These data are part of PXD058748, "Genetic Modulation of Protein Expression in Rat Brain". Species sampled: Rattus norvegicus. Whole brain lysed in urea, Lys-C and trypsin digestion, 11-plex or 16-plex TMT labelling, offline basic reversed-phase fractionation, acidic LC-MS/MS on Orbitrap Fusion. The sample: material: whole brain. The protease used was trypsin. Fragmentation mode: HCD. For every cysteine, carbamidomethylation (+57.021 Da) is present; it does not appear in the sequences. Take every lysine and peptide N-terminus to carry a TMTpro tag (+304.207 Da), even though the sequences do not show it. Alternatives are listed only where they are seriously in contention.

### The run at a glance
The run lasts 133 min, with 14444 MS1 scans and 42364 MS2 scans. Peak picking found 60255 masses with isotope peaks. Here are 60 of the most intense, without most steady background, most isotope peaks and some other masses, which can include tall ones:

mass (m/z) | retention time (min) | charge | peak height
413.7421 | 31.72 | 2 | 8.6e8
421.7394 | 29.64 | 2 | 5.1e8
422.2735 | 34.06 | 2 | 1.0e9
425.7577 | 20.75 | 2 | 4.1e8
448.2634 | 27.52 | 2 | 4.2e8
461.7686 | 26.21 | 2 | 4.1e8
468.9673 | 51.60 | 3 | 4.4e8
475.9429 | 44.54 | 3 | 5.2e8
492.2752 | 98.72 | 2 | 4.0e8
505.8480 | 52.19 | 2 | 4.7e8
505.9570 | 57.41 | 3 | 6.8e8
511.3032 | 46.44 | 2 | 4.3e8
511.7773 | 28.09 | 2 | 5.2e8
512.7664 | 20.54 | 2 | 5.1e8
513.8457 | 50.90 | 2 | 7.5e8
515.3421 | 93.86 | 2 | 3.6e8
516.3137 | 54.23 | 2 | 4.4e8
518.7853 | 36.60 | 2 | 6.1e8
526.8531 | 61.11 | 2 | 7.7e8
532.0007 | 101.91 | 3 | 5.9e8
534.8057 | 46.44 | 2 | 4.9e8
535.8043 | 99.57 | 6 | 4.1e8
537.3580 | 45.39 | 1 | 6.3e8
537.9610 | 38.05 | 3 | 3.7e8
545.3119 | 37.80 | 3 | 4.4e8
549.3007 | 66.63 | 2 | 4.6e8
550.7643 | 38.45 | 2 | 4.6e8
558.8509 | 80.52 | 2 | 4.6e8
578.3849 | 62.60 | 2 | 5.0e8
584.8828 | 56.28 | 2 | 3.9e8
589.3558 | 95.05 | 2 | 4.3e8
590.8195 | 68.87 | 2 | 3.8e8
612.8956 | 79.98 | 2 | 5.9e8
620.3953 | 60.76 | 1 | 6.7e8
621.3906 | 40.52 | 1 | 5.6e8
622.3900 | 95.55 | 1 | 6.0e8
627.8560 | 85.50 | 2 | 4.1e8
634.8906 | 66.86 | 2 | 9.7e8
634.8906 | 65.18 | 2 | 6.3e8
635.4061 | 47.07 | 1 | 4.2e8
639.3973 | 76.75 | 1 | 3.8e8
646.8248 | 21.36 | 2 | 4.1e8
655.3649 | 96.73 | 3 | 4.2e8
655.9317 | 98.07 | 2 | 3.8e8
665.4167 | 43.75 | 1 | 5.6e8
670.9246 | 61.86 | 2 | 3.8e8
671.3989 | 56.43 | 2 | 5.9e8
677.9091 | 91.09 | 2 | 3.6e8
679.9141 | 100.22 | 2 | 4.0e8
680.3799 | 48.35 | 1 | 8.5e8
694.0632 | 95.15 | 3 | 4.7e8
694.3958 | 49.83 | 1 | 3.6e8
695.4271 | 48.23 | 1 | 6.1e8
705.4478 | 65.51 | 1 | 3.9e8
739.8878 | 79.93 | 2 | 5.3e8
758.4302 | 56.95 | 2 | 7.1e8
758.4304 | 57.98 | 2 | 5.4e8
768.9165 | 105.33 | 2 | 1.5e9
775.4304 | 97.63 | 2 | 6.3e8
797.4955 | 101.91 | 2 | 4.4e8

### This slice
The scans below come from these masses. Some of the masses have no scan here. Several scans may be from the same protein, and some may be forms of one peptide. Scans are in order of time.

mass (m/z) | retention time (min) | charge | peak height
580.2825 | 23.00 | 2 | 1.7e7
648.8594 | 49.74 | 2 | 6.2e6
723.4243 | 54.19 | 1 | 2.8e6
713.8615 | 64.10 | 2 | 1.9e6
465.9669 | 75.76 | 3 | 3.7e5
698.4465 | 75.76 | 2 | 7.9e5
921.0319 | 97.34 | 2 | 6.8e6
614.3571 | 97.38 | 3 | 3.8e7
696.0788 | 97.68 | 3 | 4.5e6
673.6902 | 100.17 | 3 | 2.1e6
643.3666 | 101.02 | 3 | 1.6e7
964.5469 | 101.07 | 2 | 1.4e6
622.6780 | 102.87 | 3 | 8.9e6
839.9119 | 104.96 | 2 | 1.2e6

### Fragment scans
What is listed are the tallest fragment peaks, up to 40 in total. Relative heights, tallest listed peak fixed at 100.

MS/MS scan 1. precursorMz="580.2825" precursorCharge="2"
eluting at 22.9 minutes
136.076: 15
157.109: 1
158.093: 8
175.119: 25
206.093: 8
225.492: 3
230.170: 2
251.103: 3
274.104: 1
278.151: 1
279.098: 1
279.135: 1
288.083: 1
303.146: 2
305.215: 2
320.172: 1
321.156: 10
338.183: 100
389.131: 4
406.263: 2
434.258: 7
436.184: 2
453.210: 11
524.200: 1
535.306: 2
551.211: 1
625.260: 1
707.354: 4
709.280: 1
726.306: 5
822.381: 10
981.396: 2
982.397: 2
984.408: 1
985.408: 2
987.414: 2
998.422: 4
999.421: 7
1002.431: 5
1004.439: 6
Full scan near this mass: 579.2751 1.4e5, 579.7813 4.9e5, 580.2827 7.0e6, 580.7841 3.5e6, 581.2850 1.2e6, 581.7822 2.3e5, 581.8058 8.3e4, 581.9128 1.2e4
Shortlist:
1) ETGDDYR (0.99)
Protein: m7GpppX diphosphatase (Dcps, A0A8J8XPQ6)
Peaks accounted for:
| m/z | ion |
|---|---|
| 136.076 | imm(Y) |
| 157.109 | y(1)-H2O+ |
| 158.093 | y(1)-NH3+ |
| 175.119 | y(1)+ |
| 251.103 | internal DY-CO |
| 274.104 | internal TGD |
| 279.098 | internal DY |
| 288.083 | internal GDD |
| 305.215 | intact tag |
| 320.172 | y(2)-H2O+ |
| 321.156 | y(2)-NH3+ |
| 338.183 | y(2)+ |
| 389.131 | internal TGDD |
| 406.263 | a(1)+ |
| 434.258 | b(1)+ |
| 436.184 | y(3)-NH3+ |
| 453.210 | y(3)+ |
| 535.306 | b(2)+ |
| 551.211 | y(4)-NH3+ |
| 625.260 | y(5)+ |
| 707.354 | b(4)+ |
| 709.280 | y(6)-NH3+ |
| 726.306 | y(6)+ |
| 822.381 | b(5)+ |

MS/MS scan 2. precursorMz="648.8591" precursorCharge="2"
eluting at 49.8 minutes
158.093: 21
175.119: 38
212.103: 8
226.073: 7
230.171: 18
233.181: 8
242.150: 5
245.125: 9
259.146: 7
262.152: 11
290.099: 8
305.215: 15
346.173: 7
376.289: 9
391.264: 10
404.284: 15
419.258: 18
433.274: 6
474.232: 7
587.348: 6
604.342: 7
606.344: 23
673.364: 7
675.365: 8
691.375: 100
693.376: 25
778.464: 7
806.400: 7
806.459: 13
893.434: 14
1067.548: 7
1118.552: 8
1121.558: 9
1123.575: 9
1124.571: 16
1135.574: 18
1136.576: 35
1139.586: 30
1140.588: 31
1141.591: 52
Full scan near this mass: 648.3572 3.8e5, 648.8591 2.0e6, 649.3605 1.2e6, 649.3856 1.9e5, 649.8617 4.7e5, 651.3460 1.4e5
Shortlist:
1) VSDSLQTSR (0.99)
Protein: Early endosome antigen 1 (Eea1, A0A8I6AIN6)
Peaks accounted for:
| m/z | ion |
|---|---|
| 158.093 | y(1)-NH3+ |
| 175.119 | y(1)+ |
| 242.150 | internal LQ |
| 245.125 | y(2)-NH3+ |
| 262.152 | y(2)+ |
| 290.099 | internal SDS |
| 305.215 | intact tag |
| 346.173 | y(3)-NH3+ |
| 376.289 | a(1)+ |
| 404.284 | b(1)+ |
| 474.232 | y(4)-NH3+ |
| 604.342 | y(5)+ |
| 606.344 | b(3)+ |
| 673.364 | y(6)-H2O+ |
| 675.365 | b(4)-H2O+ |
| 691.375 | y(6)+ |
| 693.376 | b(4)+ |
| 778.464 | a(5)+ |
| 806.400 | y(7)+ |
| 806.459 | b(5)+ |
| 893.434 | y(8)+ |

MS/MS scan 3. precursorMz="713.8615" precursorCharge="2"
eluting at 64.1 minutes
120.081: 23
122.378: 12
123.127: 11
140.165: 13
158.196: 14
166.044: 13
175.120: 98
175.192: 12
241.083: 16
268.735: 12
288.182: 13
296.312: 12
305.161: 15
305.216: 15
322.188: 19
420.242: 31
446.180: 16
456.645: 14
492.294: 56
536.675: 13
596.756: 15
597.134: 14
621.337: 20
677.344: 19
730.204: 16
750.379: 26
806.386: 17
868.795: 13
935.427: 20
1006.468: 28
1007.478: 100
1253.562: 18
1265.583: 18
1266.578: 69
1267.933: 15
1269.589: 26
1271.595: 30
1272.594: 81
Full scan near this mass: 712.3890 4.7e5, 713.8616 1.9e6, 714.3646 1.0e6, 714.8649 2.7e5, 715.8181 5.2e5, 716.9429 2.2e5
Shortlist:
1) DQEEEAVFR (0.99)
Protein: Cytosolic endo-beta-N-acetylglucosaminidase (Engase, A6HL61)
Peaks accounted for:
| m/z | ion |
|---|---|
| 120.081 | imm(F) |
| 175.120 | y(1)+ |
| 305.161 | y(2)-NH3+ |
| 305.216 | intact tag |
| 322.188 | y(2)+ |
| 420.242 | b(1)+ |
| 492.294 | y(4)+ |
| 621.337 | y(5)+ |
| 677.344 | b(3)+ |
| 750.379 | y(6)+ |
| 806.386 | b(4)+ |
| 935.427 | b(5)+ |
| 1006.468 | b(6)+ |
| 1007.478 | y(8)+ |

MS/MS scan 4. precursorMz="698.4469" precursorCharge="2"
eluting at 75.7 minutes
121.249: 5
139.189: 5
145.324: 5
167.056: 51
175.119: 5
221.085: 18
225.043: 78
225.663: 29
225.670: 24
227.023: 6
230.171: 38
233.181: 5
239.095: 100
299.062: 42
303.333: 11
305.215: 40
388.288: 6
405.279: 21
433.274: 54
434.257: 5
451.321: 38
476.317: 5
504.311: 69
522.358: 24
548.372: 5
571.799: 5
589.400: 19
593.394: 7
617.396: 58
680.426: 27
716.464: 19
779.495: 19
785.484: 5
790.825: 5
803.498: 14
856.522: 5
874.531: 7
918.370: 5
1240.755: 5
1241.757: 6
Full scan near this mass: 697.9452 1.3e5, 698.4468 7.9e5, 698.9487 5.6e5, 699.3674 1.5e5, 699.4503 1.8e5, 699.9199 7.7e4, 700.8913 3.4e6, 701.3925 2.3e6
Shortlist:
1) QAIVSAAK (0.99)
Protein: Copine 3 (Cpne3, D3ZLA3)
Peaks accounted for:
| m/z | ion |
|---|---|
| 305.215 | intact tag |
| 405.279 | a(1)+ |
| 433.274 | b(1)+ |
| 451.321 | y(1)+ |
| 476.317 | a(2)+ |
| 504.311 | b(2)+ |
| 522.358 | y(2)+ |
| 589.400 | a(3)+ |
| 593.394 | y(3)+ |
| 617.396 | b(3)+ |
| 680.426 | y(4)+ |
| 716.464 | b(4)+ |
| 779.495 | y(5)+ |
| 785.484 | b(5)-H2O+ |
| 803.498 | b(5)+ |
| 856.522 | b(6)-H2O+ |
| 874.531 | b(6)+ |

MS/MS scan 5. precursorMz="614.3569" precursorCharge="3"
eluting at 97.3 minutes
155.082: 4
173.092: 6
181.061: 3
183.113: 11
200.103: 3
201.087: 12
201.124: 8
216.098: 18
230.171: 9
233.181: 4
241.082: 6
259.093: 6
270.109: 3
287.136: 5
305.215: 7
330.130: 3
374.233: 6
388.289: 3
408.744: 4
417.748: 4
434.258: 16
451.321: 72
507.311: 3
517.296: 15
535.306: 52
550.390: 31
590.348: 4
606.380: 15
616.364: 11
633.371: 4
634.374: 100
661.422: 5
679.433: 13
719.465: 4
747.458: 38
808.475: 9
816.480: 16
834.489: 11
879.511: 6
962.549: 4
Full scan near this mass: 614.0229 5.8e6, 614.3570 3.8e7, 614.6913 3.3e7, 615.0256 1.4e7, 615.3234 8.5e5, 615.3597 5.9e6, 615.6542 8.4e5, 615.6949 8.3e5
Shortlist:
1) ETVLSQAEEVK (0.99)
Protein: A-kinase anchor protein 5 (Akap5, P24587)
Peaks accounted for:
| m/z | ion |
|---|---|
| 173.092 | internal AE-CO |
| 183.113 | internal TV-H2O |
| 200.103 | internal QA |
| 201.087 | internal AE |
| 201.124 | internal TV |
| 216.098 | internal SQ |
| 241.082 | internal EE-H2O |
| 259.093 | internal EE |
| 287.136 | internal SQA |
| 305.215 | intact tag |
| 330.130 | internal AEE |
| 434.258 | b(1)+ |
| 451.321 | y(1)+ |
| 507.311 | a(2)+ |
| 517.296 | b(2)-H2O+ |
| 535.306 | b(2)+ |
| 550.390 | y(2)+ |
| 606.380 | a(3)+ |
| 616.364 | b(3)-H2O+ |
| 634.374 | b(3)+ |
| 661.422 | y(3)-H2O+ |
| 679.433 | y(3)+ |
| 719.465 | a(4)+ |
| 747.458 | b(4)+ |
| 808.475 | y(4)+ |
| 816.480 | b(5)-H2O+ |
| 834.489 | b(5)+ |
| 879.511 | y(5)+ |
| 962.549 | b(6)+ |

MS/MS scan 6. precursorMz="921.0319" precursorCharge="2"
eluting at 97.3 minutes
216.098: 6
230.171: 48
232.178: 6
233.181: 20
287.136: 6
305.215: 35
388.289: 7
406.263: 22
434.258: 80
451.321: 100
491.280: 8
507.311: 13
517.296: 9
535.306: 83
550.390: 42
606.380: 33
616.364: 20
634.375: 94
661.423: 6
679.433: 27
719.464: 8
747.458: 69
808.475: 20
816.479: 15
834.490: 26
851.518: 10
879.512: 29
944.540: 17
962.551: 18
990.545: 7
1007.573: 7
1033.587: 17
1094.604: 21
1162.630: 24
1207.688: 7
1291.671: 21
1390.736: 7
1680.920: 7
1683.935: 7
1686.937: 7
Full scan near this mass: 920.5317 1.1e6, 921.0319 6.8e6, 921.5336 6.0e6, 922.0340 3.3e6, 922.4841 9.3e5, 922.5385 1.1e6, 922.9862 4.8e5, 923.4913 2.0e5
Same neutral mass as scan 5, in a different charge state and at about the same time. Shared peaks include that scan's b(4)+, b(5)+, b(6)+, y(1)+, y(2)+, y(3)+, y(4)+ and y(5)+.
Shortlist:
1) ETVLSQAEEVK (0.99)
Protein: A-kinase anchor protein 5 (Akap5, P24587)
Peaks accounted for:
| m/z | ion |
|---|---|
| 216.098 | internal SQ |
| 287.136 | internal SQA |
| 305.215 | intact tag |
| 406.263 | a(1)+ |
| 434.258 | b(1)+ |
| 451.321 | y(1)+ |
| 507.311 | a(2)+ |
| 517.296 | b(2)-H2O+ |
| 535.306 | b(2)+ |
| 550.390 | y(2)+ |
| 606.380 | a(3)+ |
| 616.364 | b(3)-H2O+ |
| 634.375 | b(3)+ |
| 661.423 | y(3)-H2O+ |
| 679.433 | y(3)+ |
| 719.464 | a(4)+ |
| 747.458 | b(4)+ |
| 808.475 | y(4)+ |
| 816.479 | b(5)-H2O+ |
| 834.490 | b(5)+ |
| 879.512 | y(5)+ |
| 944.540 | b(6)-H2O+ |
| 962.551 | b(6)+ |
| 990.545 | y(6)-NH3+ |
| 1007.573 | y(6)+ |
| 1033.587 | b(7)+ |
| 1094.604 | y(7)+ |
| 1162.630 | b(8)+ |
| 1207.688 | y(8)+ |
| 1291.671 | b(9)+ |
| 1390.736 | b(10)+ |

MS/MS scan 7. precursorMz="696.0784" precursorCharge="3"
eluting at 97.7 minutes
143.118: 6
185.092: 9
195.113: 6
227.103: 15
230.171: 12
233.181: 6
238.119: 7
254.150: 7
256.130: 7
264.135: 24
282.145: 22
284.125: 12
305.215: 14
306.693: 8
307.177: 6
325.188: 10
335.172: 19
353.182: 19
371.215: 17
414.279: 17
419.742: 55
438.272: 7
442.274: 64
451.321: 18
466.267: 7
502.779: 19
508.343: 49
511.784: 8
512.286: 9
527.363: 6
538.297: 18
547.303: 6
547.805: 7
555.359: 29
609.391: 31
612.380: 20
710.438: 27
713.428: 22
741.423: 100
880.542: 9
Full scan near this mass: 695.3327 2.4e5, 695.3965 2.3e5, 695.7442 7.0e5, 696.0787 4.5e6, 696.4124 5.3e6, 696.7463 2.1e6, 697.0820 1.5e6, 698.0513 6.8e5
Shortlist:
1) HLGEPPSALGLTTGK (0.99)
Protein: Transmembrane protein 94 (Tmem94, A0A8I6AA40)
Peaks accounted for:
| m/z | ion |
|---|---|
| 185.092 | internal PS |
| 195.113 | internal PP |
| 227.103 | internal EP |
| 238.119 | internal PSA-H2O |
| 256.130 | internal PSA |
| 264.135 | internal PPS-H2O |
| 282.145 | internal PPS |
| 284.125 | internal GEP |
| 305.215 | intact tag |
| 306.693 | b(3)++ |
| 353.182 | internal PPSA |
| 371.215 | b(4)++ |
| 414.279 | a(1)+ |
| 419.742 | b(5)++ |
| 442.274 | b(1)+ |
| 451.321 | y(1)+ |
| 466.267 | internal PPSAL |
| 502.779 | b(7)-H2O++ |
| 508.343 | y(2)+ |
| 511.784 | b(7)++ |
| 512.286 | b(7)++ isotope |
| 527.363 | a(2)+ |
| 538.297 | b(8)-H2O++ |
| 547.303 | b(8)++ |
| 547.805 | b(8)++ isotope |
| 555.359 | b(2)+ |
| 609.391 | y(3)+ |
| 612.380 | b(3)+ |
| 710.438 | y(4)+ |
| 713.428 | a(4)+ |
| 741.423 | b(4)+ |
| 880.542 | y(6)+ |

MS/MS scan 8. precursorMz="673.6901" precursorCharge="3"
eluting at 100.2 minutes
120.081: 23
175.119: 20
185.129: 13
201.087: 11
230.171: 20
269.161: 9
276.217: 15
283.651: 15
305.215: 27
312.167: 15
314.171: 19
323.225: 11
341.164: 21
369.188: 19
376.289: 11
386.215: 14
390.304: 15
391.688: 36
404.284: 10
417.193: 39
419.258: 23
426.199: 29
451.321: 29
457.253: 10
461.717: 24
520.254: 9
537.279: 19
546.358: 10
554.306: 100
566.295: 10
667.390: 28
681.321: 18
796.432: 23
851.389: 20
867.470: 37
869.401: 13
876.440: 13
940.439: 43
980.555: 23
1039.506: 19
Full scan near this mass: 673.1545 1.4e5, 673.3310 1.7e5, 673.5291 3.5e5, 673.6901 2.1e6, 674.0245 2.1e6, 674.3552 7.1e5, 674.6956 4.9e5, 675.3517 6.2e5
Shortlist:
1) NM[+15.9949]DTSAVLAEIPAGPGR (0.99)
Protein: Nuclear receptor-binding protein (Nrbp1, A0A8I6GAD6)
Peaks accounted for:
| m/z | ion |
|---|---|
| 175.119 | y(1)+ |
| 185.129 | internal LA |
| 201.087 | internal AE |
| 305.215 | intact tag |
| 312.167 | y(3)-NH3+ |
| 314.171 | internal LAE |
| 369.188 | y(4)-NH3+ |
| 386.215 | y(4)+ |
| 419.258 | b(1)+ |
| 457.253 | y(5)+ |
| 537.279 | y(6)-NH3+ |
| 554.306 | y(6)+ |
| 566.295 | b(2)+ |
| 667.390 | y(7)+ |
| 681.321 | b(3)+ |
| 796.432 | y(8)+ |
| 851.389 | b(5)-H2O+ |
| 867.470 | y(9)+ |
| 869.401 | b(5)+ |
| 876.440 | b(6)-CH4SO+ |
| 940.439 | b(6)+ |
| 980.555 | y(10)+ |
| 1039.506 | b(7)+ |

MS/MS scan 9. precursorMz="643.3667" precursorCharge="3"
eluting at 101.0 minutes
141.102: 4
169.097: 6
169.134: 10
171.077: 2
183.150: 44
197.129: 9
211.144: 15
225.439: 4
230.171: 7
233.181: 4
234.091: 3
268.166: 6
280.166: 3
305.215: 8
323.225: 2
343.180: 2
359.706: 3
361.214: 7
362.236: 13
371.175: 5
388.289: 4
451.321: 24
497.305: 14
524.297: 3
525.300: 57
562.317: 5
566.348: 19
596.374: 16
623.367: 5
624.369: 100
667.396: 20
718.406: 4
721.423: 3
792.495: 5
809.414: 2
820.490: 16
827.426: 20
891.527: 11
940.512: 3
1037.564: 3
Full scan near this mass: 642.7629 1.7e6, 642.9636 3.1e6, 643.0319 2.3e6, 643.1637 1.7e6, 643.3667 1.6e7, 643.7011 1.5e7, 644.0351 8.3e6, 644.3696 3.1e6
Shortlist:
1) GYVPVAPICTDK (0.99)
Protein: Putative protein-lysine deacylase ABHD14B (Abhd14b, Q6DGG1)
Peaks accounted for:
| m/z | ion |
|---|---|
| 141.102 | internal AP-CO |
| 169.097 | internal AP |
| 169.134 | internal VP-CO |
| 183.150 | internal PI-CO |
| 197.129 | internal VP |
| 211.144 | internal PI |
| 268.166 | internal PVA |
| 305.215 | intact tag |
| 362.236 | b(1)+ |
| 371.175 | internal PIC |
| 451.321 | y(1)+ |
| 497.305 | a(2)+ |
| 525.300 | b(2)+ |
| 566.348 | y(2)+ |
| 596.374 | a(3)+ |
| 624.369 | b(3)+ |
| 667.396 | y(3)+ |
| 721.423 | b(4)+ |
| 792.495 | a(5)+ |
| 809.414 | y(4)-H2O+ |
| 820.490 | b(5)+ |
| 827.426 | y(4)+ |
| 891.527 | b(6)+ |
| 940.512 | y(5)+ |
| 1037.564 | y(6)+ |

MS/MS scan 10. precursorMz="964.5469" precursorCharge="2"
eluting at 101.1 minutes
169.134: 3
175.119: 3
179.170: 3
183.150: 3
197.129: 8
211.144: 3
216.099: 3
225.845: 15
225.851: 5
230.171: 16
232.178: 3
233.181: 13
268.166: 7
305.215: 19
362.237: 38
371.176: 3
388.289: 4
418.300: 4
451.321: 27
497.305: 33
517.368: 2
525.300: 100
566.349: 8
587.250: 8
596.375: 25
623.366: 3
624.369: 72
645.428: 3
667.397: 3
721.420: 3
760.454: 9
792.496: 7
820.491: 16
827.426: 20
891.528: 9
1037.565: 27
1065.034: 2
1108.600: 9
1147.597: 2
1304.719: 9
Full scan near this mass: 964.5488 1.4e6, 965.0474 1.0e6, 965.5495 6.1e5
Same neutral mass as scan 9, in a different charge state and at about the same time. The peaks in common include scan 9's b(4)+, b(5)+, b(6)+, y(1)+, y(2)+, y(3)+, y(4)+ and y(6)+.
Shortlist:
1) GYVPVAPICTDK (0.99)
Protein: Putative protein-lysine deacylase ABHD14B (Abhd14b, Q6DGG1)
Peaks accounted for:
| m/z | ion |
|---|---|
| 169.134 | internal VP-CO |
| 183.150 | internal PI-CO |
| 197.129 | internal VP |
| 211.144 | internal PI |
| 268.166 | internal PVA |
| 305.215 | intact tag |
| 362.237 | b(1)+ |
| 371.176 | internal PIC |
| 451.321 | y(1)+ |
| 497.305 | a(2)+ |
| 525.300 | b(2)+ |
| 566.349 | y(2)+ |
| 587.250 | internal PICTD |
| 596.375 | a(3)+ |
| 624.369 | b(3)+ |
| 667.397 | y(3)+ |
| 721.420 | b(4)+ |
| 792.496 | a(5)+ |
| 820.491 | b(5)+ |
| 827.426 | y(4)+ |
| 891.528 | b(6)+ |
| 1037.565 | y(6)+ |
| 1108.600 | y(7)+ |
| 1304.719 | y(9)+ |

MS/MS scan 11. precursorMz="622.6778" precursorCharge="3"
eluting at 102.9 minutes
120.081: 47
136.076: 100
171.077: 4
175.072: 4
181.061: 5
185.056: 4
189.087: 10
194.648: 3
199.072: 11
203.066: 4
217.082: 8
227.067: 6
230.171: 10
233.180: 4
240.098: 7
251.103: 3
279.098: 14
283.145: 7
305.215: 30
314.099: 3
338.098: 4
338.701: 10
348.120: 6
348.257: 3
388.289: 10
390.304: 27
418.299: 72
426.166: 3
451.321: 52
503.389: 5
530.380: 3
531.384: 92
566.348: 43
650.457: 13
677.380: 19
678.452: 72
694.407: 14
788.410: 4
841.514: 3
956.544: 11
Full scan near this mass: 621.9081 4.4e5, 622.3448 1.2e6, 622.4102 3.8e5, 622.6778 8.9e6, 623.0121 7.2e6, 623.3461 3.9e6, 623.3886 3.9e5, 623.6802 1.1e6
Shortlist:
1) ILFYDSEQDK (0.99)
Protein: Rho-associated protein kinase 2 (Rock2, Q62868)
Peaks accounted for:
| m/z | ion |
|---|---|
| 120.081 | imm(F) |
| 136.076 | imm(Y) |
| 175.072 | internal DS-CO |
| 185.056 | internal DS-H2O |
| 189.087 | internal SE-CO |
| 199.072 | internal SE-H2O |
| 203.066 | internal DS |
| 217.082 | internal SE |
| 251.103 | internal YD-CO |
| 279.098 | internal YD |
| 305.215 | intact tag |
| 338.701 | y(3)-H2O++ |
| 390.304 | a(1)+ |
| 418.299 | b(1)+ |
| 426.166 | internal FYD |
| 451.321 | y(1)+ |
| 503.389 | a(2)+ |
| 531.384 | b(2)+ |
| 566.348 | y(2)+ |
| 650.457 | a(3)+ |
| 677.380 | y(3)-NH3+ |
| 678.452 | b(3)+ |
| 694.407 | y(3)+ |
| 841.514 | b(4)+ |
| 956.544 | b(5)+ |

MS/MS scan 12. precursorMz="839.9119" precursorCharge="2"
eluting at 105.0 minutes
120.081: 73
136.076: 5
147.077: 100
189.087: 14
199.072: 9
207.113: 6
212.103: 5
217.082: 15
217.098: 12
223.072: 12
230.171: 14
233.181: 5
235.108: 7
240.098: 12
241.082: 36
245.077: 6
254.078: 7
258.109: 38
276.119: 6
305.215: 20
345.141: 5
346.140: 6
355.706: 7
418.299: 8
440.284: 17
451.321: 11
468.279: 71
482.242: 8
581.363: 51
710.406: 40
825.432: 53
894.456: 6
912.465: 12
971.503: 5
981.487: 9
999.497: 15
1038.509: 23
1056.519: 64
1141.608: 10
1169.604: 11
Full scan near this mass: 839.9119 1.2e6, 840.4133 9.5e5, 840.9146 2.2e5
Shortlist:
1) YLEDSSGLFSEQ (0.99)
Protein: Muscular LMNA-interacting protein (Mlip, A0A096MK47)
Peaks accounted for:
| m/z | ion |
|---|---|
| 120.081 | imm(F) |
| 136.076 | imm(Y) |
| 147.077 | y(1)+ |
| 189.087 | internal SE-CO |
| 199.072 | internal SE-H2O |
| 207.113 | internal FS-CO |
| 217.082 | internal SE |
| 217.098 | internal FS-H2O |
| 235.108 | internal FS |
| 245.077 | internal ED |
| 258.109 | y(2)-H2O+ |
| 276.119 | y(2)+ |
| 305.215 | intact tag |
| 345.141 | y(3)-H2O+ |
| 440.284 | a(1)+ |
| 468.279 | b(1)+ |
| 581.363 | b(2)+ |
| 710.406 | b(3)+ |
| 825.432 | b(4)+ |
| 894.456 | b(5)-H2O+ |
| 912.465 | b(5)+ |
| 971.503 | a(6)+ |
| 981.487 | b(6)-H2O+ |
| 999.497 | b(6)+ |
| 1038.509 | b(7)-H2O+ |
| 1056.519 | b(7)+ |
| 1141.608 | a(8)+ |
| 1169.604 | b(8)+ |

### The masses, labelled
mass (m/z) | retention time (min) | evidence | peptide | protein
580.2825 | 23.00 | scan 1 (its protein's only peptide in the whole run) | ETGDDYR | Dcps (rests on one peptide)
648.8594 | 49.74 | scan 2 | VSDSLQTSR | Eea1
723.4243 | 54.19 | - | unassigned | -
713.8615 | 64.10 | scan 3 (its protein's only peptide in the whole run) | DQEEEAVFR | Engase (rests on one peptide)
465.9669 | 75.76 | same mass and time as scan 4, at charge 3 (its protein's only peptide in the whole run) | QAIVSAAK | Cpne3 (rests on one peptide)
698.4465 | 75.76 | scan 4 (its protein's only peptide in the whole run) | QAIVSAAK | Cpne3 (rests on one peptide)
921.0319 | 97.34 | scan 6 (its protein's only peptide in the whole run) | ETVLSQAEEVK | Akap5 (rests on one peptide)
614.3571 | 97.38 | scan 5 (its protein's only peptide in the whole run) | ETVLSQAEEVK | Akap5 (rests on one peptide)
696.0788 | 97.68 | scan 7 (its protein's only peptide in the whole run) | HLGEPPSALGLTTGK | Tmem94 (rests on one peptide)
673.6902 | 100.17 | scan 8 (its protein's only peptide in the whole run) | NM[+15.9949]DTSAVLAEIPAGPGR | Nrbp1 (rests on one peptide)
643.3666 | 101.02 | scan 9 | GYVPVAPICTDK | Abhd14b
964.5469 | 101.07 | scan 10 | GYVPVAPICTDK | Abhd14b
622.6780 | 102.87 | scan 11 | ILFYDSEQDK | Rock2
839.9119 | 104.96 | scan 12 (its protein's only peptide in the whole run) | YLEDSSGLFSEQ | Mlip (rests on one peptide)